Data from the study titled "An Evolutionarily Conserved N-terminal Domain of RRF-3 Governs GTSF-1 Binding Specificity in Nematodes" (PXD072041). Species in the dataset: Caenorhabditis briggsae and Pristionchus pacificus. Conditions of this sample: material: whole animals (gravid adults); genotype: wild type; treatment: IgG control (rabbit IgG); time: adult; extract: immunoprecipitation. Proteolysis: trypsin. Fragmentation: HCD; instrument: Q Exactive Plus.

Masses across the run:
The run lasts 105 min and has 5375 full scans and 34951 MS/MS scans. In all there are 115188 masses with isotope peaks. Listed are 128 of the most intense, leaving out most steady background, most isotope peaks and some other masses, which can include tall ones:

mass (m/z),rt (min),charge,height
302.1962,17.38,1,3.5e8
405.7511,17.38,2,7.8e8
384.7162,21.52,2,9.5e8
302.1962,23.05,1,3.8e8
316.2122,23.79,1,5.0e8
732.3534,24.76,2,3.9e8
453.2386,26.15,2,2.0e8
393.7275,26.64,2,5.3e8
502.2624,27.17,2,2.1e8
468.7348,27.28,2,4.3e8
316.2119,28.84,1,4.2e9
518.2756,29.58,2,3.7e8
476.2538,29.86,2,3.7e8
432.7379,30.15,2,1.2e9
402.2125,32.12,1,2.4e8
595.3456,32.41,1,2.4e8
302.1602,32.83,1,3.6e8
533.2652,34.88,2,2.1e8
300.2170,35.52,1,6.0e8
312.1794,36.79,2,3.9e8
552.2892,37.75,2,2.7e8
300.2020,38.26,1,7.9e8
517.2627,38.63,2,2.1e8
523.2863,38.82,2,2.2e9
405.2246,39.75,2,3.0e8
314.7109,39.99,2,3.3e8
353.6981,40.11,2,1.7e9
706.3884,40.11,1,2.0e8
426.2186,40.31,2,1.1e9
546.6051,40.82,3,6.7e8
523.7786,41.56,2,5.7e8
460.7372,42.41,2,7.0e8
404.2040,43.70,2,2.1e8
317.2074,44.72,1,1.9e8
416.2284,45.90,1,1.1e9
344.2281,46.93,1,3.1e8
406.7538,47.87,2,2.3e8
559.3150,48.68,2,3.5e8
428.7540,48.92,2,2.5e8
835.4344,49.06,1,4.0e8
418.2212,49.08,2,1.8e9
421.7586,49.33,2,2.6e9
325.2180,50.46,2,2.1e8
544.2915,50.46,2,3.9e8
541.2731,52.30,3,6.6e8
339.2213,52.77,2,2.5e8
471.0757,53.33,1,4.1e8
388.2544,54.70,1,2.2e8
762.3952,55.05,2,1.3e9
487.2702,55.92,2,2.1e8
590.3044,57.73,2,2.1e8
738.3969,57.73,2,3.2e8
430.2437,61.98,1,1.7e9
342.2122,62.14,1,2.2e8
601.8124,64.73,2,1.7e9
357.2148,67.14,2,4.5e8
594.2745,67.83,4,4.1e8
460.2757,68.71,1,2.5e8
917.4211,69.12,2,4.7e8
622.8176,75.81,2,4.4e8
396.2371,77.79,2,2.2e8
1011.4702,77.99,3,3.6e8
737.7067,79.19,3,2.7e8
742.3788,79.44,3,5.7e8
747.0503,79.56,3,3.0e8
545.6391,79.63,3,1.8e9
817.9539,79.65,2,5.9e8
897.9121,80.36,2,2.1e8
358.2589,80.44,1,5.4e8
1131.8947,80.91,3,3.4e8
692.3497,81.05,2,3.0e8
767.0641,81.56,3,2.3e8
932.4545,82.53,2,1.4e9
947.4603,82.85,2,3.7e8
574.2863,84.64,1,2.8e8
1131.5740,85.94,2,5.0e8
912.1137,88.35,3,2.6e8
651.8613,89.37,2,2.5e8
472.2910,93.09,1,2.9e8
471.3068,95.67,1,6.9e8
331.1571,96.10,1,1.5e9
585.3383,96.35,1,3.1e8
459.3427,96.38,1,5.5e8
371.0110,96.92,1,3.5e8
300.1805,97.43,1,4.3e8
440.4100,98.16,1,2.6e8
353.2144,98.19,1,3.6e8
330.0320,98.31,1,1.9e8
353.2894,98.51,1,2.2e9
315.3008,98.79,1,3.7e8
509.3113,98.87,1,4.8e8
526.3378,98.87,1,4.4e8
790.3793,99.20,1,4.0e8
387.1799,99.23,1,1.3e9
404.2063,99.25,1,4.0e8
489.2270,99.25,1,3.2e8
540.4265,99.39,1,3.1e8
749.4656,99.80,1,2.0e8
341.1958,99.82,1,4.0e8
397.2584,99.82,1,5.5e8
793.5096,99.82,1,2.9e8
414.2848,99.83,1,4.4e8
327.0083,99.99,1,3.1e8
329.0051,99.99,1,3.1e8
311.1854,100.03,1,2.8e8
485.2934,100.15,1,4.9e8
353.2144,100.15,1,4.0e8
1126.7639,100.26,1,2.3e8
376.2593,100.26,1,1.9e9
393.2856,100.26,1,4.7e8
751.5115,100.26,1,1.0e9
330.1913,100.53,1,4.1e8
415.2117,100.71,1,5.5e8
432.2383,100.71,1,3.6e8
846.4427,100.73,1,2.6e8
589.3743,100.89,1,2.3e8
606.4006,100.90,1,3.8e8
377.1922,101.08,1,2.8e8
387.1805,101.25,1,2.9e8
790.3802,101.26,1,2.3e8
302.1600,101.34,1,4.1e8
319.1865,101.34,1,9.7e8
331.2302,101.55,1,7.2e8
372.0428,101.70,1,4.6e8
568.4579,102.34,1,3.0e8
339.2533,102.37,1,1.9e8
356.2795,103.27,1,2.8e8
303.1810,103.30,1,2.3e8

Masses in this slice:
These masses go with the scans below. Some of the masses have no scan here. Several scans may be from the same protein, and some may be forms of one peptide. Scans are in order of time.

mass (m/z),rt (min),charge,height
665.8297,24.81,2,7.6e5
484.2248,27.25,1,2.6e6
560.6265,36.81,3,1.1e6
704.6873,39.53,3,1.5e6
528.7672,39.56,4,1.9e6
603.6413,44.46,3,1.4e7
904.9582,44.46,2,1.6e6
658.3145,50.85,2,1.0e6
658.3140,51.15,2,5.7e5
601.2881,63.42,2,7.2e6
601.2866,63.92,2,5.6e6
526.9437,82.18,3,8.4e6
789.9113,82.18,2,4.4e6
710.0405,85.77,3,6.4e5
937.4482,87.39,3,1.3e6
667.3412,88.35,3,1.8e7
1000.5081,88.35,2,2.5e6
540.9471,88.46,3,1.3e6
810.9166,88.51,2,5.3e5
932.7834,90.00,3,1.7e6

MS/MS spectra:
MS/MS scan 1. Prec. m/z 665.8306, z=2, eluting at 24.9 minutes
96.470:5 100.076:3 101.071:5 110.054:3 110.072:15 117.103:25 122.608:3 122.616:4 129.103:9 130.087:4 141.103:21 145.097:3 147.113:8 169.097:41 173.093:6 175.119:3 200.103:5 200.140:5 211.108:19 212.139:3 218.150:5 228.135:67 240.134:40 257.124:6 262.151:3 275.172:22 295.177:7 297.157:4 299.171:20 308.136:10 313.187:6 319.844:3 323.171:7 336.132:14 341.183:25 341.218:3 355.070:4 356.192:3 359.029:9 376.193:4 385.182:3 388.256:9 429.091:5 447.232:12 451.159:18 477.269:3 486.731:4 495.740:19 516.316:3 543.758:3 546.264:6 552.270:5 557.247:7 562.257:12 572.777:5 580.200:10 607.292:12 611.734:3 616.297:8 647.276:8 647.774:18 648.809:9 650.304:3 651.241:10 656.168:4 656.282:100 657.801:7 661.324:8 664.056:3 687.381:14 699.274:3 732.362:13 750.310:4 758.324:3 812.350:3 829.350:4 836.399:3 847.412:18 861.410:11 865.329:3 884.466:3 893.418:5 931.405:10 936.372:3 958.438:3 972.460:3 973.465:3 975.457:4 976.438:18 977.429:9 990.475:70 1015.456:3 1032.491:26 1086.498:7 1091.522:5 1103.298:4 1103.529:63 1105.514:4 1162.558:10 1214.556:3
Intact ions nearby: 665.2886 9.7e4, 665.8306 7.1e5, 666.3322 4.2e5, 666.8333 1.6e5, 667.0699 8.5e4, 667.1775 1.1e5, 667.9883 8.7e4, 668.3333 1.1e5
Explained peaks: 147.11 is y1 +K, 218.15 is y2 +A, 275.17 is y3 +G, 388.26 is y4 +I, 516.32 is y5 +Q, 687.38 is y7 +GN, 847.41 is y8 +C(cam), 1032.49 is y10 +GQ, 1103.53 is y11 +A, 552.27 is y11^2, 616.30 is y12^2 +Q, 228.14 is b2 +VQ, 299.17 is b3 +A, 356.19 is b4 +G, 129.10 is y1-H2O, 130.09 is y1-NH3, 958.44 is y9-NH3, 1015.46 is y10-NH3, 1086.50 is y11-NH3, 543.76 is y11-NH3^2, 1214.56 is y12-NH3, 211.11 is b2-NH3, 200.14 is a2, 257.12 is int QAG, 385.18 is int QAGQ, 101.07 is Q immonium
Plausible peptides:
#1 VQAGQC(cam)GNQIGAK	99%

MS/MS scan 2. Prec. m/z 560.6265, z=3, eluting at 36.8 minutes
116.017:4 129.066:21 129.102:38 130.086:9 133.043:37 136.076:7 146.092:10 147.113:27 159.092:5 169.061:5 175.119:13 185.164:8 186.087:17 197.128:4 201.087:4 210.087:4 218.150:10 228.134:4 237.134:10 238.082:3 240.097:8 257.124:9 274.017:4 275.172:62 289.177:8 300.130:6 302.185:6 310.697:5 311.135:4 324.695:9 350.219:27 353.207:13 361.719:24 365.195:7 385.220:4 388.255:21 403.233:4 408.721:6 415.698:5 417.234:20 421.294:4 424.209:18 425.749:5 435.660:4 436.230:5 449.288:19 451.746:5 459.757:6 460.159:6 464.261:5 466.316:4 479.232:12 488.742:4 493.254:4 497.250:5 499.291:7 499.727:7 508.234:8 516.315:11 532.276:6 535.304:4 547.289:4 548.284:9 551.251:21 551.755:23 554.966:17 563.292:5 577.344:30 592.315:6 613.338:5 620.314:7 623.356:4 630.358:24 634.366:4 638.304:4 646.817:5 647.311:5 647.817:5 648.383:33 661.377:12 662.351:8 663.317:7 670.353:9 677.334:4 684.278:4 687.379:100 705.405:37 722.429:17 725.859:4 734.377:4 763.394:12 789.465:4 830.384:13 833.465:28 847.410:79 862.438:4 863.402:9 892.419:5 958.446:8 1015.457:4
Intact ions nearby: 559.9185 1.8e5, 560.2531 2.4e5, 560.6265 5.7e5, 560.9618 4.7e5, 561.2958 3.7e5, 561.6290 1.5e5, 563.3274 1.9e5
Against scan 1, the neutral mass is about 349.21 Da heavier. The peaks in common include that scan's y1, y2, y3, y4, y5, y7 and y8. Shifted by that mass: that scan's b2 to 577.34 (b5 here), b3 to 648.38 (b6 here), b4 to 705.41 (b7 here).
Explained peaks: 147.11 is y1 +K, 218.15 is y2 +A, 275.17 is y3 +G, 388.26 is y4 +I, 516.32 is y5 +Q, 630.36 is y6 +N, 687.38 is y7 +G, 847.41 is y8 +C(cam), 424.21 is y8^2, 350.22 is b3 +IVH, 449.29 is b4 +V, 577.34 is b5 +Q, 289.18 is b5^2, 648.38 is b6 +A, 324.70 is b6^2, 705.41 is b7 +G, 353.21 is b7^2, 833.47 is b8 +Q, 417.23 is b8^2, 497.25 is b9^2 +C(cam), 646.82 is b12^2 +GNQ, 129.10 is y1-H2O, 130.09 is y1-NH3, 499.29 is y5-NH3, 670.35 is y7-NH3, 830.38 is y8-NH3, 415.70 is y8-NH3^2, 958.45 is y9-NH3, 1015.46 is y10-NH3, 508.23 is y10-NH3^2, 408.72 is b8-NH3^2, 488.74 is b9-NH3^2, 638.30 is b12-NH3^2, 185.16 is a2, 421.29 is a4, 129.07 is int AG, 186.09 is int GQ, 228.13 is int VQ, 237.13 is int VH, 257.12 is int QAG, 300.13 is int GNQ, 365.20 is int HVQ, 436.23 is int HVQA, 460.16 is int QC(cam)GN, 464.26 is int VHVQ, 133.04 is C(cam) immonium
Plausible peptides:
#1 IVHVQAGQC(cam)GNQIGAK	99%

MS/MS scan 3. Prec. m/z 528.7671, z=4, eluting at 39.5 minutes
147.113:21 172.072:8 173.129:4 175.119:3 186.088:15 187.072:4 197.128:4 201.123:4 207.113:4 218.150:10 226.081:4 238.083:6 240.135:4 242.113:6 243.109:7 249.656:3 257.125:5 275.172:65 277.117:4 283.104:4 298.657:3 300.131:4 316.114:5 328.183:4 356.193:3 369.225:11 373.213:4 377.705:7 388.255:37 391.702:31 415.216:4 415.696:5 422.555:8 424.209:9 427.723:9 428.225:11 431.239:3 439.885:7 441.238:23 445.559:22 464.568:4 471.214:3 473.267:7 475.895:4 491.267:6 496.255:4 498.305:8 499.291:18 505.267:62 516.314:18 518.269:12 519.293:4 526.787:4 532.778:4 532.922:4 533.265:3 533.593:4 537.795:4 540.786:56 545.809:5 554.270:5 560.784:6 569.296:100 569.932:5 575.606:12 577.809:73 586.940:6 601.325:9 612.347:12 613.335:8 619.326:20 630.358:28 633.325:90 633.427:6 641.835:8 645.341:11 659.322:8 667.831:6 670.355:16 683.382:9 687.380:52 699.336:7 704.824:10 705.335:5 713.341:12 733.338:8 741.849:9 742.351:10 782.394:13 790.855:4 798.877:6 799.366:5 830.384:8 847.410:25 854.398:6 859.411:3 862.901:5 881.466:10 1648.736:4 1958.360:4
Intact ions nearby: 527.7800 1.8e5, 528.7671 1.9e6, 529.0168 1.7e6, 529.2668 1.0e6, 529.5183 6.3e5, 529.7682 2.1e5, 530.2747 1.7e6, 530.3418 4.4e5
Against scan 2, the neutral mass is about 432.18 Da heavier. Recurring here: that scan's y2, y3, y4, y5, y6, y7, y8 and y8^2. Shifted by that mass, divided by the ion's charge: scan 2's b3 to 782.39 (b6 here), b4 to 881.47 (b7 here), b5^2 to 505.27 (b8^2 here), b6^2 to 540.79 (b9^2 here), b7^2 to 569.30 (b10^2 here).
Explained peaks: 147.11 is y1 +K, 218.15 is y2 +A, 275.17 is y3 +G, 388.26 is y4 +I, 516.31 is y5 +Q, 630.36 is y6 +N, 687.38 is y7 +G, 847.41 is y8 +C(cam), 424.21 is y8^2, 645.34 is b5, 782.39 is b6 +H, 391.70 is b6^2, 881.47 is b7 +V, 441.24 is b7^2, 505.27 is b8^2 +Q, 540.79 is b9^2 +A, 569.30 is b10^2 +G, 633.33 is b11^2 +Q, 422.56 is b11^3, 713.34 is b12^2 +C(cam), 475.90 is b12^3, 741.85 is b13^2 +G, 798.88 is b14^2 +N, 532.92 is b14^3, 862.90 is b15^2 +Q, 575.61 is b15^3, 201.12 is y2-NH3, 499.29 is y5-NH3, 613.34 is y6-NH3, 670.36 is y7-NH3, 830.38 is y8-NH3, 415.70 is y8-NH3^2, 560.78 is b10-NH3^2, 704.82 is b12-NH3^2, 733.34 is b13-NH3^2, 172.07 is int GN, 186.09 is int GQ, 243.11 is int NQ, 257.13 is int QAG, 300.13 is int GNQ, 356.19 is int NQI, 498.31 is int REIV, 742.35 is b13^2 isotope
Plausible peptides:
#1 M(ox)REIVHVQAGQC(cam)GNQIGAK	99%

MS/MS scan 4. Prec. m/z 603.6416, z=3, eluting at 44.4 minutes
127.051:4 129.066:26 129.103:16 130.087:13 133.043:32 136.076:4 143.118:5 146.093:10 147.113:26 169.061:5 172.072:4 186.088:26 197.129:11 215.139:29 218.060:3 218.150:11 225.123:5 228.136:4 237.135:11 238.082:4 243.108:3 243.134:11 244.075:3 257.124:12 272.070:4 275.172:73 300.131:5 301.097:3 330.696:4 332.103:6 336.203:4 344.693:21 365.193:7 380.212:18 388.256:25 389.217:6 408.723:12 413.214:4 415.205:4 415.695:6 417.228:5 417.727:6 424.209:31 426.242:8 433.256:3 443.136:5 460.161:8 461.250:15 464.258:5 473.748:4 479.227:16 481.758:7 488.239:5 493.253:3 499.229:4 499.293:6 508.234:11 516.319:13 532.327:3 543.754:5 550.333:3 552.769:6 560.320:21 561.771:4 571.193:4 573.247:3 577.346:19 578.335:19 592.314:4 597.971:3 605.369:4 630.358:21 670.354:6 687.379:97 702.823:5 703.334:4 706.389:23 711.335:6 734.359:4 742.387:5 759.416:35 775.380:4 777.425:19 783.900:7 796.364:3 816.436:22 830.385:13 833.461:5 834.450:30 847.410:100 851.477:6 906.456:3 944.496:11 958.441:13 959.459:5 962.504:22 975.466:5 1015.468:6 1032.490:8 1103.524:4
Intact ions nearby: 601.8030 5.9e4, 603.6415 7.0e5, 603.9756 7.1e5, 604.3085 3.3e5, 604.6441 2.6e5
Relative to scan 2, this peptide measures about 129.05 Da heavier. The peaks in common include that scan's y2, y3, y4, y5, y6, y7, y8 and y8^2. Moved by the same mass, divided by the ion's charge: that scan's b4 to 578.34 (b5 here), b5 to 706.39 (b6 here), b6 to 777.43 (b7 here), b6^2 to 389.22 (b7^2 here), b7 to 834.45 (b8 here).
Explained peaks: 147.11 is y1 +K, 218.15 is y2 +A, 275.17 is y3 +G, 388.26 is y4 +I, 516.32 is y5 +Q, 630.36 is y6 +N, 687.38 is y7 +G, 847.41 is y8 +C(cam), 424.21 is y8^2, 975.47 is y9 +Q, 488.24 is y9^2, 1032.49 is y10 +G, 1103.52 is y11 +A, 734.36 is y14^2 +HVQ, 783.90 is y15^2 +V, 243.13 is b2 +EI, 578.34 is b5 +VHV, 706.39 is b6 +Q, 777.43 is b7 +A, 389.22 is b7^2, 834.45 is b8 +G, 417.73 is b8^2, 962.50 is b9 +Q, 481.76 is b9^2, 561.77 is b10^2 +C(cam), 711.34 is b13^2 +GNQ, 129.10 is y1-H2O, 130.09 is y1-NH3, 499.29 is y5-NH3, 670.35 is y7-NH3, 830.39 is y8-NH3, 415.70 is y8-NH3^2, 958.44 is y9-NH3, 1015.47 is y10-NH3, 508.23 is y10-NH3^2, 543.75 is y11-NH3^2, 775.38 is y15-NH3^2, 225.12 is b2-H2O, 461.25 is b4-H2O, 560.32 is b5-H2O, 344.69 is b6-H2O^2, 759.42 is b7-H2O, 380.21 is b7-H2O^2, 816.44 is b8-H2O, 408.72 is b8-H2O^2, 944.50 is b9-H2O, 552.77 is b10-H2O^2, 702.82 is b13-NH3^2, 215.14 is a2, 550.33 is a5, 597.97 is prec-NH3^3, 129.07 is int AG, 172.07 is int GN, 186.09 is int GQ, 218.06 is int C(cam)G, 228.14 is int VQ, 237.14 is int VH, 243.11 is int NQ, 257.12 is int QAG, 300.13 is int GNQ, 332.10 is int C(cam)GN, 336.20 is int VHV, 365.19 is int HVQ, 413.21 is int GNQI, 460.16 is int QC(cam)GN, 133.04 is C(cam) immonium
Plausible peptides:
#1 EIVHVQAGQC(cam)GNQIGAK	99%

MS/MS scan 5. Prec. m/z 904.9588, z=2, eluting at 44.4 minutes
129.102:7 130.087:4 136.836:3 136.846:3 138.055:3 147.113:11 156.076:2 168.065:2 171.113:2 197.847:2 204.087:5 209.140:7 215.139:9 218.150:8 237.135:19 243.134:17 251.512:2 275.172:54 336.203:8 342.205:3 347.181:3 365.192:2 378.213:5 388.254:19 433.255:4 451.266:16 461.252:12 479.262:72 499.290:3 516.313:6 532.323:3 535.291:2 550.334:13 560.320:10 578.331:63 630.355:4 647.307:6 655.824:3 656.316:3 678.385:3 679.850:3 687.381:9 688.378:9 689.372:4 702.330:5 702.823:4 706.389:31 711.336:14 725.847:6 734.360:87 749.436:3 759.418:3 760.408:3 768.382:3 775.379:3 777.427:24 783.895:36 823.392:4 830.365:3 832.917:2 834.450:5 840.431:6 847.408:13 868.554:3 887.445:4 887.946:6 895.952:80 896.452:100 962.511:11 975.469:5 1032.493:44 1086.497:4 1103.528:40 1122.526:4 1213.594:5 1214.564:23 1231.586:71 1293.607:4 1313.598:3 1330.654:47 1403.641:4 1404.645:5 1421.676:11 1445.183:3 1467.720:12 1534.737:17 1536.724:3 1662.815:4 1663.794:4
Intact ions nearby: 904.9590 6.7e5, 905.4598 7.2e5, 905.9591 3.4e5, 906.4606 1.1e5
The same neutral mass as scan 4, in a different charge state and at about the same time. Shared peaks include that scan's y6, y7, y8, y9, y10, y11, y14^2 and y15^2.
Explained peaks: 147.11 is y1 +K, 218.15 is y2 +A, 275.17 is y3 +G, 388.25 is y4 +I, 516.31 is y5 +Q, 630.36 is y6 +N, 687.38 is y7 +G, 847.41 is y8 +C(cam), 975.47 is y9 +Q, 1032.49 is y10 +G, 1103.53 is y11 +A, 1231.59 is y12 +Q, 1330.65 is y13 +V, 1467.72 is y14 +H, 734.36 is y14^2, 783.90 is y15^2 +V, 840.43 is y16^2 +I, 243.13 is b2 +EI, 342.21 is b3 +V, 479.26 is b4 +H, 578.33 is b5 +V, 706.39 is b6 +Q, 777.43 is b7 +A, 834.45 is b8 +G, 962.51 is b9 +Q, 1122.53 is b10 +C(cam), 1293.61 is b12 +GN, 647.31 is b12^2, 1421.68 is b13 +Q, 711.34 is b13^2, 1534.74 is b14 +I, 1662.82 is b16 +GA, 129.10 is y1-H2O, 130.09 is y1-NH3, 499.29 is y5-NH3, 1086.50 is y11-NH3, 1214.56 is y12-NH3, 725.85 is y14-NH3^2, 775.38 is y15-NH3^2, 461.25 is b4-H2O, 560.32 is b5-H2O, 688.38 is b6-H2O, 689.37 is b6-NH3, 759.42 is b7-H2O, 760.41 is b7-NH3, 1403.64 is b13-H2O, 1404.65 is b13-NH3, 702.33 is b13-H2O^2, 702.82 is b13-NH3^2, 823.39 is b16-NH3^2, 215.14 is a2, 451.27 is a4, 550.33 is a5, 749.44 is a7, 895.95 is prec-H2O^2, 896.45 is prec-NH3^2, 171.11 is int IG, 209.14 is int VH-CO, 237.14 is int VH, 336.20 is int VHV, 365.19 is int HVQ
Plausible peptides:
#1 EIVHVQAGQC(cam)GNQIGAK	99%

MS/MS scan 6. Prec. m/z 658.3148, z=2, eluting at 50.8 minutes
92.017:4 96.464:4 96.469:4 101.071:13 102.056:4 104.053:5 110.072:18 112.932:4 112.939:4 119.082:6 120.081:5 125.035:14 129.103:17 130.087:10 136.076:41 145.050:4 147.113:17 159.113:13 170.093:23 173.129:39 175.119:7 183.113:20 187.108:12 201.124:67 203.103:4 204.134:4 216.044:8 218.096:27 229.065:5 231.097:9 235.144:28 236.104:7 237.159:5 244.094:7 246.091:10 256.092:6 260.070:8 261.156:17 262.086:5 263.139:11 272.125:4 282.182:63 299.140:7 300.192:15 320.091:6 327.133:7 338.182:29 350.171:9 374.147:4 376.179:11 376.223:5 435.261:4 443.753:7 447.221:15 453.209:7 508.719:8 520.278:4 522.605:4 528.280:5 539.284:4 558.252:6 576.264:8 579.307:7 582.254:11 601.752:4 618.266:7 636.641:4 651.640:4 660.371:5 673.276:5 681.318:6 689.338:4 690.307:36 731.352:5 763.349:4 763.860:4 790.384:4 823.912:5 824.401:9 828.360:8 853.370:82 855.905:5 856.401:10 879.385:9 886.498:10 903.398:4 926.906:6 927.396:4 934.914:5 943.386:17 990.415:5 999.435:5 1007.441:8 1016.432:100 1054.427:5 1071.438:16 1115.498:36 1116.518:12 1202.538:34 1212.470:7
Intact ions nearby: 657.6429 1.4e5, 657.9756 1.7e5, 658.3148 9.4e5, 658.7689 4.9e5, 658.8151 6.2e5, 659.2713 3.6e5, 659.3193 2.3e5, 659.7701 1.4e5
Explained peaks: 147.11 is y1 +K, 204.13 is y2 +G, 261.16 is y3 +G, 376.18 is y4 +N(deam), 447.22 is y5 +A, 576.26 is y6 +E, 690.31 is y7 +N, 853.37 is y8 +Y, 1016.43 is y9 +Y, 508.72 is y9^2, 1115.50 is y10 +V, 558.25 is y10^2, 1202.54 is y11 +S, 201.12 is b2 +IS, 300.19 is b3 +V, 129.10 is y1-H2O, 130.09 is y1-NH3, 187.11 is y2-NH3, 673.28 is y7-NH3, 183.11 is b2-H2O, 282.18 is b3-H2O, 173.13 is a2, 235.14 is int VY-CO, 244.09 is int NE, 263.14 is int VY, 299.14 is int YY-CO, 327.13 is int YY, 350.17 is int SVY, 102.06 is E immonium, 136.08 is Y immonium
Plausible peptides:
#1 ISVYYNEAN(deam)GGK	99%

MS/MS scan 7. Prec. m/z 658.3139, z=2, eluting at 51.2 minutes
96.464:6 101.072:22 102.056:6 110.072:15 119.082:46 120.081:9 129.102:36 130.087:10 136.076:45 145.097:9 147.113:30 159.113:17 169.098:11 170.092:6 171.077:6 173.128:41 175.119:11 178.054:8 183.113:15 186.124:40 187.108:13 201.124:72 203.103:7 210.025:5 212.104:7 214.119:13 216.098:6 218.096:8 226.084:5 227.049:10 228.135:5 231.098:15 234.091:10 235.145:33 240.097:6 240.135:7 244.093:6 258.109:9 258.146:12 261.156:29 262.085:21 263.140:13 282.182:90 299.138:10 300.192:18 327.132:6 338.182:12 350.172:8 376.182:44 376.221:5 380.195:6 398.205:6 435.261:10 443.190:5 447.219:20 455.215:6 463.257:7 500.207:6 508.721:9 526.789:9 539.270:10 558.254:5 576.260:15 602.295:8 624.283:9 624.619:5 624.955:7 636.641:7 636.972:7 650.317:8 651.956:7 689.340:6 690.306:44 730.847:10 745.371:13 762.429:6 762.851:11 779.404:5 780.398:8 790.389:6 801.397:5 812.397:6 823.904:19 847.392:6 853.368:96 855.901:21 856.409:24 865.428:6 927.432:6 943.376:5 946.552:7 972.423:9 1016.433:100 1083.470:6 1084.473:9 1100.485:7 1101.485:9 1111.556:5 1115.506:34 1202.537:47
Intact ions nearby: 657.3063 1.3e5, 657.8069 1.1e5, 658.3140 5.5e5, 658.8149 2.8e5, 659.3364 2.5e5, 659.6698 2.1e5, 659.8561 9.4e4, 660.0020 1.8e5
The same precursor as scan 6 and at about the same time. Recurring here: that scan's y6, y7, y8, y9, y9^2, y10, y10^2 and y11.
Explained peaks: 147.11 is y1 +K, 261.16 is y3 +GG, 376.18 is y4 +N(deam), 447.22 is y5 +A, 576.26 is y6 +E, 690.31 is y7 +N, 853.37 is y8 +Y, 1016.43 is y9 +Y, 508.72 is y9^2, 1115.51 is y10 +V, 558.25 is y10^2, 1202.54 is y11 +S, 201.12 is b2 +IS, 300.19 is b3 +V, 463.26 is b4 +Y, 129.10 is y1-H2O, 130.09 is y1-NH3, 186.12 is y2-H2O, 187.11 is y2-NH3, 500.21 is y9-NH3^2, 183.11 is b2-H2O, 282.18 is b3-H2O, 173.13 is a2, 435.26 is a4, 216.10 is int NE-CO, 226.08 is int NE-H2O, 235.15 is int VY-CO, 244.09 is int NE, 263.14 is int VY, 299.14 is int YY-CO, 327.13 is int YY, 350.17 is int SVY, 102.06 is E immonium, 136.08 is Y immonium
Plausible peptides:
#1 ISVYYNEAN(deam)GGK	99%

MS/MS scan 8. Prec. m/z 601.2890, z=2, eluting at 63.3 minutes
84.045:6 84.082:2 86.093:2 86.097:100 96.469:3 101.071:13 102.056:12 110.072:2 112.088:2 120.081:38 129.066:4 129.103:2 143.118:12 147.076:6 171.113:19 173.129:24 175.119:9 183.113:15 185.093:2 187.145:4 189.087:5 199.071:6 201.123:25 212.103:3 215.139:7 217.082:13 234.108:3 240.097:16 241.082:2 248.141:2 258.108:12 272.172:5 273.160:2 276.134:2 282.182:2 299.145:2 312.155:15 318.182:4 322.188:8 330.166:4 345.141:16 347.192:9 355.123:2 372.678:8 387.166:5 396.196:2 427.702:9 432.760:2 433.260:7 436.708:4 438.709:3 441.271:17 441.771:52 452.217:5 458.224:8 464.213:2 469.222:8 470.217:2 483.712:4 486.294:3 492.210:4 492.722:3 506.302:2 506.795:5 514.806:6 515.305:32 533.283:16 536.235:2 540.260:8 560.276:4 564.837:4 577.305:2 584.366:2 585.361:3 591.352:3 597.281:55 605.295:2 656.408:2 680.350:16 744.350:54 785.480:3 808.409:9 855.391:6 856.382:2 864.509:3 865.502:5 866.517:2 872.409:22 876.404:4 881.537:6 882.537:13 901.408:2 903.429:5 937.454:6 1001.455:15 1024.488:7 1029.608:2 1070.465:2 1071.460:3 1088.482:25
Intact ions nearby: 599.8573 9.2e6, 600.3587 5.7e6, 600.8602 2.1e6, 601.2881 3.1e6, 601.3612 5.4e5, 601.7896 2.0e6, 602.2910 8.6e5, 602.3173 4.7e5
Explained peaks: 175.12 is y1 +R, 322.19 is y2 +F, 469.22 is y3 +M(ox), 540.26 is y4 +A, 597.28 is y5 +G, 299.15 is y5^2, 744.35 is y6 +F, 372.68 is y6^2, 872.41 is y7 +Q, 436.71 is y7^2, 1001.46 is y8 +E, 1088.48 is y9 +S, 201.12 is b2 +IS, 330.17 is b3 +E, 458.22 is b4 +Q, 605.30 is b5 +F, 533.28 is y5-CH4SO, 680.35 is y6-CH4SO, 808.41 is y7-CH4SO, 937.45 is y8-CH4SO, 1024.49 is y9-CH4SO, 1070.47 is y9-H2O, 1071.46 is y9-NH3, 536.24 is y9-NH3^2, 183.11 is b2-H2O, 312.16 is b3-H2O, 173.13 is a2, 129.07 is int GA, 189.09 is int SE-CO, 199.07 is int SE-H2O, 217.08 is int SE, 240.10 is int EQ-H2O, 248.14 is int QF-CO, 258.11 is int EQ, 276.13 is int QF, 345.14 is int SEQ, 492.21 is int SEQF, 84.05 is E-H2O immonium, 86.10 is L/I immonium, 101.07 is Q immonium, 102.06 is E immonium, 112.09 is R-NH3 immonium, 120.08 is F immonium
Plausible peptides:
#1 ISEQFGAM(ox)FR	99%

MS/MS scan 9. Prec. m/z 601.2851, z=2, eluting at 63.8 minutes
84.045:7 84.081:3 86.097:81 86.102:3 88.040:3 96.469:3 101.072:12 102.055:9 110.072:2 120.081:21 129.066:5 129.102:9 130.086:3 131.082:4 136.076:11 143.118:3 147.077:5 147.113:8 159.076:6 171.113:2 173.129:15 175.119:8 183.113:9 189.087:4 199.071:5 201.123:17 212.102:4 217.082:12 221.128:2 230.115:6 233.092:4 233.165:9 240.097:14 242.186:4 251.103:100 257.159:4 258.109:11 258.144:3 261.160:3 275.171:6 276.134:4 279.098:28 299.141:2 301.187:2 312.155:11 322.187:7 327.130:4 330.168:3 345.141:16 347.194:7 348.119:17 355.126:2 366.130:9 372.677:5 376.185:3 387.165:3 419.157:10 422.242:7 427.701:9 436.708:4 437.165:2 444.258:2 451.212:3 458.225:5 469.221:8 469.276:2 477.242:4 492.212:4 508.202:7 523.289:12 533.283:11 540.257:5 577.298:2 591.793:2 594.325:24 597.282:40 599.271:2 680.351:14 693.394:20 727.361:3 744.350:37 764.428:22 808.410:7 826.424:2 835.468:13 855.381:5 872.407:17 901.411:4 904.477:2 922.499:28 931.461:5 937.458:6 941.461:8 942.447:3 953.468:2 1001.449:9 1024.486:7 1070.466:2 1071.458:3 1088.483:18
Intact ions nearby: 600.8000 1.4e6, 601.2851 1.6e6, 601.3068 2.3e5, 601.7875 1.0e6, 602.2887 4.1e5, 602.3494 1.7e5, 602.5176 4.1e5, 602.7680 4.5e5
Same precursor as scan 8. Shared peaks include that scan's y5, y5^2, y6, y6^2, y7, y7^2, y8 and y9.
Explained peaks: 175.12 is y1 +R, 322.19 is y2 +F, 469.22 is y3 +M(ox), 540.26 is y4 +A, 597.28 is y5 +G, 299.14 is y5^2, 744.35 is y6 +F, 372.68 is y6^2, 872.41 is y7 +Q, 436.71 is y7^2, 1001.45 is y8 +E, 1088.48 is y9 +S, 201.12 is b2 +IS, 330.17 is b3 +E, 458.23 is b4 +Q, 451.21 is y3-H2O, 533.28 is y5-CH4SO, 680.35 is y6-CH4SO, 808.41 is y7-CH4SO, 855.38 is y7-NH3, 937.46 is y8-CH4SO, 1024.49 is y9-CH4SO, 1070.47 is y9-H2O, 1071.46 is y9-NH3, 183.11 is b2-H2O, 312.16 is b3-H2O, 173.13 is a2, 276.13 is int FGA, 327.13 is int SEQ-H2O, 345.14 is int SEQ, 492.21 is int SEQF, 84.05 is E-H2O immonium, 86.10 is L/I immonium, 101.07 is Q immonium, 102.06 is E immonium, 120.08 is F immonium
Plausible peptides:
#1 ISEQFGAM(ox)FR	90%

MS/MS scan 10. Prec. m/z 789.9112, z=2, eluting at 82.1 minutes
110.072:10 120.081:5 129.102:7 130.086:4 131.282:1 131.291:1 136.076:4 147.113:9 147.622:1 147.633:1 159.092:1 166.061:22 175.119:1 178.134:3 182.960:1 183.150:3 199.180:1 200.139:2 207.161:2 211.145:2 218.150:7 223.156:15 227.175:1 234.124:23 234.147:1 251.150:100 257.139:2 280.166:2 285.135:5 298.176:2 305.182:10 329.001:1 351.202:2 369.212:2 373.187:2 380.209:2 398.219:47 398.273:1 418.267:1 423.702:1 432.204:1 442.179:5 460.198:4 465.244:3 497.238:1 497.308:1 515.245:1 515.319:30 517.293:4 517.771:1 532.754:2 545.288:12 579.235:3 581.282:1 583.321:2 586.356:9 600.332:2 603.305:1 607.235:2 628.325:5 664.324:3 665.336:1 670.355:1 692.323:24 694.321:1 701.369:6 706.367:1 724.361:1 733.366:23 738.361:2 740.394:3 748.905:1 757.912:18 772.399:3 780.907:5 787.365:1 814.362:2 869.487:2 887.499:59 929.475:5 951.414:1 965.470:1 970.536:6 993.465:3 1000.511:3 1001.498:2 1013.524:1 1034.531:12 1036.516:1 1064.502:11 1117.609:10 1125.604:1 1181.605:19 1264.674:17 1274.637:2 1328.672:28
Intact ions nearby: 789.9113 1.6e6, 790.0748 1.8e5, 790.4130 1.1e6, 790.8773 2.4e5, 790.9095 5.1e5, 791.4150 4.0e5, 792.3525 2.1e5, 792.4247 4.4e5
Explained peaks: 147.11 is y1 +K, 218.15 is y2 +A, 305.18 is y3 +S, 418.27 is y4 +L, 515.32 is y5 +P, 586.36 is y6 +A, 887.50 is y9 +PGF, 1034.53 is y10 +M(ox), 517.77 is y10^2, 1181.61 is y11 +F, 1328.67 is y12 +F, 733.37 is y13^2 +H, 251.15 is b2 +LH, 398.22 is b3 +F, 545.29 is b4 +F, 692.32 is b5 +M(ox), 423.70 is b7^2 +PG, 993.47 is b8 +F, 497.24 is b8^2, 1064.50 is b9 +A, 532.75 is b9^2, 581.28 is b10^2 +P, 1274.64 is b11 +L, 129.10 is y1-H2O, 130.09 is y1-NH3, 200.14 is y2-H2O, 497.31 is y5-H2O, 869.49 is y9-H2O, 970.54 is y10-CH4SO, 1117.61 is y11-CH4SO, 1264.67 is y12-CH4SO, 701.37 is y13-CH4SO^2, 724.36 is y13-H2O^2, 380.21 is b3-H2O, 628.33 is b5-CH4SO, 1000.51 is b9-CH4SO, 223.16 is a2, 517.29 is a4, 664.32 is a5, 965.47 is a8, 757.91 is prec-CH4SO^2, 780.91 is prec-H2O^2, 183.15 is int PL-CO, 211.15 is int PL, 257.14 is int HF-CO, 280.17 is int PLS-H2O, 285.14 is int HF, 298.18 is int PLS, 369.21 is int APLS, 373.19 is int PGFA, 432.20 is int HFF, 442.18 is int FFM(ox), 579.24 is int HFFM(ox), 583.32 is int PGFAPL, 110.07 is H immonium, 120.08 is F immonium
Plausible peptides:
#1 LHFFM(ox)PGFAPLSAK	99%

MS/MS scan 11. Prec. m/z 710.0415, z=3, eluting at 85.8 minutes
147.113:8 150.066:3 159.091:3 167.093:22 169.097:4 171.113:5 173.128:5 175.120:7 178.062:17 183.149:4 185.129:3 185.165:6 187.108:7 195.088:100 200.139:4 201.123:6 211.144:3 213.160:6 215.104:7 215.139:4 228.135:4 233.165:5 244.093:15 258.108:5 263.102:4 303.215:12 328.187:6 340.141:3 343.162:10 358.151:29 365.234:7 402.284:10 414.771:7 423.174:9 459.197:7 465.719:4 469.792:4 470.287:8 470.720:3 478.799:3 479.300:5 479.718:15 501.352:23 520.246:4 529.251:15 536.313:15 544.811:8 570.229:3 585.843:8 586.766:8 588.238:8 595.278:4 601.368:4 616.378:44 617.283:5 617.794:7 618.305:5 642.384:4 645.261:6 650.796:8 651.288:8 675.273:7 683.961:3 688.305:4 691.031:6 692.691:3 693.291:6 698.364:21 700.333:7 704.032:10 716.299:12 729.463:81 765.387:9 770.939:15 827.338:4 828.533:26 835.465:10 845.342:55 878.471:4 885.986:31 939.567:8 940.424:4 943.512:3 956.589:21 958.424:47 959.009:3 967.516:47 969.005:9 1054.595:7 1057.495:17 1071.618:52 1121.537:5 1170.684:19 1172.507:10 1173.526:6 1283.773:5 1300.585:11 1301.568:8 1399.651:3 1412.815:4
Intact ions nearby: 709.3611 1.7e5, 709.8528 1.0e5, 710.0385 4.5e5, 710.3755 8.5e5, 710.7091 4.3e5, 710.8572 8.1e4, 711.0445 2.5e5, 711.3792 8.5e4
Explained peaks: 147.11 is y1 +K, 303.22 is y2 +R, 402.28 is y3 +V, 501.35 is y4 +V, 616.38 is y5 +D, 729.46 is y6 +L, 365.23 is y6^2, 828.53 is y7 +V, 414.77 is y7^2, 956.59 is y8 +Q, 478.80 is y8^2, 1071.62 is y9 +D, 536.31 is y9^2, 1170.68 is y10 +V, 585.84 is y10^2, 1283.77 is y11 +L, 642.38 is y11^2, 1412.82 is y12 +E, 770.94 is y14^2 +GA, 835.47 is y15^2 +E, 885.99 is y16^2 +T, 967.52 is y17^2 +Y, 691.03 is y18^3 +H, 195.09 is b2 +GH, 358.15 is b3 +Y, 459.20 is b4 +T, 588.24 is b5 +E, 645.26 is b6 +G, 716.30 is b7 +A, 845.34 is b8 +E, 423.17 is b8^2, 958.42 is b9 +L, 479.72 is b9^2, 1057.50 is b10 +V, 529.25 is b10^2, 586.77 is b11^2 +D, 1300.59 is b12 +Q, 650.80 is b12^2, 1399.65 is b13 +V, 700.33 is b13^2, 939.57 is y8-NH3, 469.79 is y8-H2O^2, 470.29 is y8-NH3^2, 1054.60 is y9-NH3, 959.01 is y17-NH3^2, 340.14 is b3-H2O, 570.23 is b5-H2O, 827.34 is b8-H2O, 940.42 is b9-H2O, 520.25 is b10-H2O^2, 167.09 is a2, 688.31 is a7, 704.03 is prec-H2O^3, 185.17 is int LV-CO, 187.11 is int VD-CO, 200.14 is int QV-CO, 213.16 is int LV, 215.10 is int VD, 228.14 is int QV, 244.09 is int DQ, 258.11 is int EGA, 328.19 is int LVD, 343.16 is int VDQ
Plausible peptides:
#1 GHYTEGAELVDQVLDVVRK	99%

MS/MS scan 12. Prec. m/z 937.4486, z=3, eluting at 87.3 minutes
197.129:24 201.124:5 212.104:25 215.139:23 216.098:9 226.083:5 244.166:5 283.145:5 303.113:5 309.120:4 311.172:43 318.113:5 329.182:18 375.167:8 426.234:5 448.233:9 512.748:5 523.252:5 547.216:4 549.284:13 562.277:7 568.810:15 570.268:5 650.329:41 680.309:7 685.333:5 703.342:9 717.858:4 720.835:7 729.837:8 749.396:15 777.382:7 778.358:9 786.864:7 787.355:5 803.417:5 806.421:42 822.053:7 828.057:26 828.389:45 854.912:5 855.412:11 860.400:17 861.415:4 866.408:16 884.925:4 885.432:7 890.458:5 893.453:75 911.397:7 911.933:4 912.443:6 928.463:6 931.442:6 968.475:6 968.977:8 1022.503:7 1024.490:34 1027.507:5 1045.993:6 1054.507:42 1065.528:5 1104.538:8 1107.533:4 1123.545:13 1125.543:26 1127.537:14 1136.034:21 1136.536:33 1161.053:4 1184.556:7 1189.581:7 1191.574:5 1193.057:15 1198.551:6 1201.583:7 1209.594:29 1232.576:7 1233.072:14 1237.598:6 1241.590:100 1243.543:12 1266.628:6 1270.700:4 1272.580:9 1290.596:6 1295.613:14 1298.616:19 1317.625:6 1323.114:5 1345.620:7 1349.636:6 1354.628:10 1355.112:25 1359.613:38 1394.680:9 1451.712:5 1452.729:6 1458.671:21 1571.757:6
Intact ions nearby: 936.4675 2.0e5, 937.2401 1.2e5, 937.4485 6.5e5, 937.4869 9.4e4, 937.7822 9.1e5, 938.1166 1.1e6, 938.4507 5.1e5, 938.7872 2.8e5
Explained peaks: 448.23 is y3 +C(cam)LR, 549.28 is y4 +T, 650.33 is y5 +T, 749.40 is y6 +V, 806.42 is y7 +G, 893.45 is y8 +S, 1024.49 is y9 +M, 512.75 is y9^2, 1125.54 is y10 +T, 1272.58 is y11 +M(ox), 1359.61 is y12 +S, 680.31 is y12^2, 1458.67 is y13 +V, 729.84 is y13^2, 1571.76 is y14 +L, 854.91 is y15^2 +H, 911.93 is y16^2 +N, 968.48 is y17^2 +L, 1054.51 is y19^2 +GD, 1136.03 is y20^2 +Y, 1193.06 is y21^2 +N, 1241.59 is y22^2 +P, 828.06 is y22^3, 1298.62 is y23^2 +N, 215.14 is b2 +LT, 329.18 is b3 +N, 426.23 is b4 +P, 703.34 is b6 +NY, 1451.71 is b13, 1107.53 is y10-H2O, 1295.61 is y12-CH4SO, 1394.68 is y13-CH4SO, 720.84 is y13-H2O^2, 777.38 is y14-H2O^2, 1022.50 is y19-CH4SO^2, 1045.99 is y19-NH3^2, 1127.54 is y20-NH3^2, 1161.05 is y21-CH4SO^2, 1184.56 is y21-NH3^2, 1232.58 is y22-H2O^2, 1233.07 is y22-NH3^2, 197.13 is b2-H2O, 311.17 is b3-H2O, 523.25 is b5-NH3, 685.33 is b6-H2O, 717.86 is b13-NH3^2, 884.93 is b16-H2O^2, 931.44 is prec-H2O^3, 201.12 is int VT, 212.10 is int NP, 216.10 is int TN, 375.17 is int PNY, 547.22 is int PNYGD, 828.39 is y22^3 isotope, 885.43 is b16-H2O^2 isotope, 968.98 is y17^2 isotope, 1136.54 is y20^2 isotope
Plausible peptides:
#1 LTNPNYGDLNHLVSM(ox)TMSGVTTC(cam)LR	99%

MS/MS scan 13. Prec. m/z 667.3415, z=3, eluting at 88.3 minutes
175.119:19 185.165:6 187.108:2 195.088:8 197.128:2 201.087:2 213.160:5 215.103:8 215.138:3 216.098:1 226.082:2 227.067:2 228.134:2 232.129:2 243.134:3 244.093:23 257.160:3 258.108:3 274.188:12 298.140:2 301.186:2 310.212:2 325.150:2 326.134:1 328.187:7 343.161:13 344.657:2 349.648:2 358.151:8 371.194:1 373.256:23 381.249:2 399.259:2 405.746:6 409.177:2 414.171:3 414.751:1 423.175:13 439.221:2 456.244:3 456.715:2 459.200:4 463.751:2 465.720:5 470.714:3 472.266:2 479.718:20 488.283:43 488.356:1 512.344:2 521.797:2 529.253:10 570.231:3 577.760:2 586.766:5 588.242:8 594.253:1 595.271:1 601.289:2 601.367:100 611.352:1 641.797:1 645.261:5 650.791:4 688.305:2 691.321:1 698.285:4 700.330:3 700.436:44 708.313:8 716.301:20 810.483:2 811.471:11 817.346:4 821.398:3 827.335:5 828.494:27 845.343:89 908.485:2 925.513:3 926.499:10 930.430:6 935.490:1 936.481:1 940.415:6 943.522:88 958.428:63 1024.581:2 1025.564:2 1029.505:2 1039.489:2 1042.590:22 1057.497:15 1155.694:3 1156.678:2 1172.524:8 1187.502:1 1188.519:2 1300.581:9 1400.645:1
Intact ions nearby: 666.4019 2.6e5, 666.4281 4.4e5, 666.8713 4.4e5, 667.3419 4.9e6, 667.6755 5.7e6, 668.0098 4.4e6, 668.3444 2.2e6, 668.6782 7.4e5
Compared with scan 11, this peptide measures about 128.10 Da lighter. The peaks in common include scan 11's b9, b9^2, b10, b10^2, b11^2, b12, b12^2 and b13^2. Moved by the same mass: scan 11's y2 to 175.12 (y1 here), y3 to 274.19 (y2 here), y4 to 373.26 (y3 here), y5 to 488.28 (y4 here), y6 to 601.37 (y5 here).
Explained peaks: 175.12 is y1 +R, 274.19 is y2 +V, 373.26 is y3 +V, 488.28 is y4 +D, 601.37 is y5 +L, 301.19 is y5^2, 700.44 is y6 +V, 828.49 is y7 +Q, 414.75 is y7^2, 943.52 is y8 +D, 472.27 is y8^2, 1042.59 is y9 +V, 521.80 is y9^2, 195.09 is b2 +GH, 358.15 is b3 +Y, 459.20 is b4 +T, 588.24 is b5 +E, 645.26 is b6 +G, 716.30 is b7 +A, 845.34 is b8 +E, 423.18 is b8^2, 958.43 is b9 +L, 479.72 is b9^2, 1057.50 is b10 +V, 529.25 is b10^2, 1172.52 is b11 +D, 586.77 is b11^2, 1300.58 is b12 +Q, 650.79 is b12^2, 700.33 is b13^2 +V, 257.16 is y2-NH3, 810.48 is y7-H2O, 811.47 is y7-NH3, 405.75 is y7-H2O^2, 925.51 is y8-H2O, 926.50 is y8-NH3, 463.75 is y8-NH3^2, 1024.58 is y9-H2O, 1025.56 is y9-NH3, 570.23 is b5-H2O, 698.29 is b7-H2O, 349.65 is b7-H2O^2, 827.34 is b8-H2O, 414.17 is b8-H2O^2, 940.42 is b9-H2O, 470.71 is b9-H2O^2, 1039.49 is b10-H2O, 577.76 is b11-H2O^2, 691.32 is b13-H2O^2, 688.31 is a7, 817.35 is a8, 930.43 is a9, 1029.51 is a10, 185.17 is int LV-CO, 187.11 is int VD-CO, 201.09 is int AE, 213.16 is int LV, 215.10 is int VD, 215.14 is int EL-CO, 216.10 is int DQ-CO, 228.13 is int QV, 243.13 is int EL, 244.09 is int DQ, 258.11 is int EGA, 328.19 is int LVD, 343.16 is int VDQ, 371.19 is int GAEL, 456.24 is int LVDQ
Plausible peptides:
#1 GHYTEGAELVDQVLDVVR	99%

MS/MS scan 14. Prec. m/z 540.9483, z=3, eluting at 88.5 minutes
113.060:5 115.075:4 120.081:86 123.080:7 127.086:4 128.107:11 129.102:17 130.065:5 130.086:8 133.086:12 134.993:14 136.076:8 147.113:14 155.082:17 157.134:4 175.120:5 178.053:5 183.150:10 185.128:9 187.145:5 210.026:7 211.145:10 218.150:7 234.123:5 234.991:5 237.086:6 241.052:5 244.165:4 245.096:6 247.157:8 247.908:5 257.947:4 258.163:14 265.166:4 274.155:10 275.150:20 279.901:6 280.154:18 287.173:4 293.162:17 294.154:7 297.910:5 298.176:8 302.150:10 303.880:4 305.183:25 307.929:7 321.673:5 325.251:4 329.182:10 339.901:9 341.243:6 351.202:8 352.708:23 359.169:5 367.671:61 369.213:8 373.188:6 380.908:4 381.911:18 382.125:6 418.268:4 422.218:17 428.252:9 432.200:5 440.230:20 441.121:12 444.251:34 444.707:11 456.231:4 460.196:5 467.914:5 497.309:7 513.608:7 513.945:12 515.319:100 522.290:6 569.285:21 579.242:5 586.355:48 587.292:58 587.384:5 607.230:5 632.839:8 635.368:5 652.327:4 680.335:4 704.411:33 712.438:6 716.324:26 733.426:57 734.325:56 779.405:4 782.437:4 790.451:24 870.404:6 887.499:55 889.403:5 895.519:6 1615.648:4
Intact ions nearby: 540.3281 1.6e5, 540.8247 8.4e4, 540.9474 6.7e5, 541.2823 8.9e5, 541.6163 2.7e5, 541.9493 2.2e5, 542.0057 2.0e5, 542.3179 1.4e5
Compared with scan 10, this peptide measures about 42.02 Da heavier. The peaks in common include that scan's y1, y2, y3, y4, y5, y6 and y9. Moved by the same mass, divided by the ion's charge: scan 10's b2 to 293.16, b3 to 440.23, b4 to 587.29, b5 to 734.33, b7^2 to 444.71.
Explained peaks: 147.11 is y1 +K, 218.15 is y2 +A, 305.18 is y3 +S, 418.27 is y4 +L, 515.32 is y5 +P, 258.16 is y5^2, 586.36 is y6 +A, 733.43 is y7 +F, 790.45 is y8 +G, 887.50 is y9 +P, 444.25 is y9^2, 293.16 is b2 +(ac)-LH, 440.23 is b3 +F, 587.29 is b4 +F, 294.15 is b4^2, 734.33 is b5 +M(ox), 367.67 is b5^2, 444.71 is b7^2 +PG, 129.10 is y1-H2O, 130.09 is y1-NH3, 287.17 is y3-H2O, 497.31 is y5-H2O, 275.15 is b2-H2O, 422.22 is b3-H2O, 569.29 is b4-H2O, 716.32 is b5-H2O, 870.40 is b7-H2O, 128.11 is a1, 265.17 is a2, 127.09 is int PG-CO, 155.08 is int PG, 183.15 is int PL-CO, 211.15 is int PL, 245.10 is int M(ox)P, 298.18 is int PLS, 302.15 is int PGF, 369.21 is int APLS, 373.19 is int PGFA, 432.20 is int HFF, 579.24 is int HFFM(ox), 120.08 is F immonium
Plausible peptides:
#1 (ac)-LHFFM(ox)PGFAPLSAK	80%

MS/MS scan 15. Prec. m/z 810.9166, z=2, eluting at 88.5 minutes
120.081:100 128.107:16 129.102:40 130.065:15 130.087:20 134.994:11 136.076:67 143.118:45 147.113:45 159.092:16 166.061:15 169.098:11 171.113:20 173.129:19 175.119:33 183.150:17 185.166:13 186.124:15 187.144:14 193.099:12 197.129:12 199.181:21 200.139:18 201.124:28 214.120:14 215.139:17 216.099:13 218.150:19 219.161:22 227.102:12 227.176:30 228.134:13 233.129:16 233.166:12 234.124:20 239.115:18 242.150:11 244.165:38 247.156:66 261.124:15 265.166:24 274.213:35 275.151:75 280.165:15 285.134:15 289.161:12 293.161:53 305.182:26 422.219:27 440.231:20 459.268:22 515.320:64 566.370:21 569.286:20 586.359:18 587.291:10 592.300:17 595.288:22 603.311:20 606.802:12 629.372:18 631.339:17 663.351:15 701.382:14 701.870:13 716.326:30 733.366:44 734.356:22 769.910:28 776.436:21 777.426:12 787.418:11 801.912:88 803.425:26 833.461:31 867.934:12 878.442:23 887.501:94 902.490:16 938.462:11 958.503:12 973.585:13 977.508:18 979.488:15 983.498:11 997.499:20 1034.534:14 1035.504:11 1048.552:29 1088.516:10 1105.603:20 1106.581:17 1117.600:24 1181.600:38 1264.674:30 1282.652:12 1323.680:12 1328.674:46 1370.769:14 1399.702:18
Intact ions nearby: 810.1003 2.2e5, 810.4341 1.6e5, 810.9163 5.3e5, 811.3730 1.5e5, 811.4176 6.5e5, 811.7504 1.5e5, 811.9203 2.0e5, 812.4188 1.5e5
Relative to scan 10, the neutral mass is about 42.01 Da heavier. Recurring here: that scan's y3, y5, y6, y9, y10, y11, y12 and y13^2. Shifted by that mass: scan 10's b2 to 293.16, b3 to 440.23.
Explained peaks: 147.11 is y1 +K, 218.15 is y2 +A, 305.18 is y3 +S, 515.32 is y5 +PL, 586.36 is y6 +A, 887.50 is y9 +PGF, 1034.53 is y10 +M(ox), 1181.60 is y11 +F, 1328.67 is y12 +F, 733.37 is y13^2 +H, 293.16 is b2 +(ac)-LH, 440.23 is b3 +F, 129.10 is y1-H2O, 130.09 is y1-NH3, 200.14 is y2-H2O, 201.12 is y2-NH3, 1117.60 is y11-CH4SO, 1264.67 is y12-CH4SO, 275.15 is b2-H2O, 422.22 is b3-H2O, 569.29 is b4-H2O, 716.33 is b5-H2O, 1088.52 is b9-H2O, 128.11 is a1, 265.17 is a2, 801.91 is prec-H2O^2, 120.08 is F immonium
Plausible peptides:
#1 (ac)-LHFFM(ox)PGFAPLSAK	80%

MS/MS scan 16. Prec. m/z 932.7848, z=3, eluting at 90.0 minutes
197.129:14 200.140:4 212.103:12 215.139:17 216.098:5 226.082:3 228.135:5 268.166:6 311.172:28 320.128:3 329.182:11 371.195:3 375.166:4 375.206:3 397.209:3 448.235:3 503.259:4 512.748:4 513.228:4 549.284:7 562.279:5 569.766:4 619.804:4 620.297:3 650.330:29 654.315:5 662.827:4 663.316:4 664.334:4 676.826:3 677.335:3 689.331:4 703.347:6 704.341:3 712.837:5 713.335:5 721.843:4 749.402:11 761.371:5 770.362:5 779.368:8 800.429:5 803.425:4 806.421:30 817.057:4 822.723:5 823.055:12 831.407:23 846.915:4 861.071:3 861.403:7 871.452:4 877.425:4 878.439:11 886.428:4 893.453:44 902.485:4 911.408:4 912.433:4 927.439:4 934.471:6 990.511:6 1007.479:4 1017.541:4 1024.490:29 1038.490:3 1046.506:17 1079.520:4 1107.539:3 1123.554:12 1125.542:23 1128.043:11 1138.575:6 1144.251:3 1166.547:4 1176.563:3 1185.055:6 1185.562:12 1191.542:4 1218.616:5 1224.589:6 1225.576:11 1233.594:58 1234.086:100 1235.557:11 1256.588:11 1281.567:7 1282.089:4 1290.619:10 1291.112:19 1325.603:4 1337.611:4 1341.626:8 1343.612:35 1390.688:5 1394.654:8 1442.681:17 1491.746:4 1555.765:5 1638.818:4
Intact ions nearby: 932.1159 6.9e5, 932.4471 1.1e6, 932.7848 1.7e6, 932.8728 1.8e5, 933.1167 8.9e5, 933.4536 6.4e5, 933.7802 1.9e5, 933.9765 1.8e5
Explained peaks: 448.24 is y3 +C(cam)LR, 549.28 is y4 +T, 650.33 is y5 +T, 749.40 is y6 +V, 375.21 is y6^2, 806.42 is y7 +G, 893.45 is y8 +S, 1024.49 is y9 +M, 512.75 is y9^2, 1125.54 is y10 +T, 1256.59 is y11 +M, 1343.61 is y12 +S, 1442.68 is y13 +V, 721.84 is y13^2, 1555.77 is y14 +L, 846.92 is y15^2 +H, 1046.51 is y19^2, 1128.04 is y20^2 +Y, 1185.06 is y21^2 +N, 1233.59 is y22^2 +P, 822.72 is y22^3, 1290.62 is y23^2 +N, 215.14 is b2 +LT, 329.18 is b3 +N, 703.35 is b6 +PNY, 620.30 is b11^2, 676.83 is b12^2 +L, 1123.55 is b21^2, 1007.48 is y9-NH3, 1107.54 is y10-H2O, 1325.60 is y12-H2O, 663.32 is y12-H2O^2, 712.84 is y13-H2O^2, 713.34 is y13-NH3^2, 1176.56 is y21-NH3^2, 1224.59 is y22-H2O^2, 1282.09 is y23-NH3^2, 197.13 is b2-H2O, 311.17 is b3-H2O, 761.37 is b14-NH3^2, 877.43 is b16-NH3^2, 200.14 is int LN-CO, 212.10 is int NP, 216.10 is int TN, 228.14 is int LN, 320.13 is int SMT, 375.17 is int PNY, 823.06 is y22^3 isotope, 1185.56 is y21^2 isotope, 1234.09 is y22^2 isotope, 1291.11 is y23^2 isotope
Plausible peptides:
#1 LTNPNYGDLNHLVSMTMSGVTTC(cam)LR with an M+2 precursor	98%

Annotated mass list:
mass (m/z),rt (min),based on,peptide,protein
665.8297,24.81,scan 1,VQAGQC(cam)GNQIGAK,Tubulin beta chain (A0A2A6B8S3)
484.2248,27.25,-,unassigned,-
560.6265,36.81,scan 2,IVHVQAGQC(cam)GNQIGAK,Tubulin beta chain (A0A2A6B8S3)
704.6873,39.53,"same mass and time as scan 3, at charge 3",M(ox)REIVHVQAGQC(cam)GNQIGAK,Tubulin beta chain (A0A2A6B8S3)
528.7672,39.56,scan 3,M(ox)REIVHVQAGQC(cam)GNQIGAK,Tubulin beta chain (A0A2A6B8S3)
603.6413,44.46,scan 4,EIVHVQAGQC(cam)GNQIGAK,Tubulin beta chain (A0A2A6B8S3)
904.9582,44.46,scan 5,EIVHVQAGQC(cam)GNQIGAK,Tubulin beta chain (A0A2A6B8S3)
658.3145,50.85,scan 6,ISVYYNEAN(deam)GGK,Tubulin beta chain (A0A2A6B8S3)
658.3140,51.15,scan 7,ISVYYNEAN(deam)GGK,Tubulin beta chain (A0A2A6B8S3)
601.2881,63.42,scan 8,ISEQFGAM(ox)FR,a variant or close relative of Tubulin beta chain (A0A2A6B8S3)
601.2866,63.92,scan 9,ISEQFGAM(ox)FR,a variant or close relative of Tubulin beta chain (A0A2A6B8S3)
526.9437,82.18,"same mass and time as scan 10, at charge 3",LHFFM(ox)PGFAPLSAK,Tubulin beta chain (A0A2A6B8S3)
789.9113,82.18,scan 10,LHFFM(ox)PGFAPLSAK,Tubulin beta chain (A0A2A6B8S3)
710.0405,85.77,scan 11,GHYTEGAELVDQVLDVVRK,Tubulin beta chain (A0A2A6B8S3)
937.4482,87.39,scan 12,LTNPNYGDLNHLVSM(ox)TMSGVTTC(cam)LR,a variant or close relative of Tubulin beta chain (A0A2A6B8S3)
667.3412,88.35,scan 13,GHYTEGAELVDQVLDVVR,Tubulin beta chain (A0A2A6B8S3)
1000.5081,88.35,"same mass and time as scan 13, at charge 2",GHYTEGAELVDQVLDVVR,Tubulin beta chain (A0A2A6B8S3)
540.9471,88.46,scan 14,(ac)-LHFFM(ox)PGFAPLSAK (uncertain),"Tubulin beta chain (A0A2A6B8S3), if the peptide is right"
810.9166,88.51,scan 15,(ac)-LHFFM(ox)PGFAPLSAK (uncertain),"Tubulin beta chain (A0A2A6B8S3), if the peptide is right"
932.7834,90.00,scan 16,LTNPNYGDLNHLVSMTMSGVTTC(cam)LR with an M+2 precursor,a variant or close relative of Tubulin beta chain (A0A2A6B8S3)

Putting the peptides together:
- Scans 1, 2, 3, 4, 5, 6, 7, 8, 9, 10, 11, 12, 13 and 16: 10 peptides of Tubulin beta chain (WBGene00273840, A0A2A6B8S3, Pristionchus pacificus) or of its close relatives. Scans 14 and 15 may belong here too.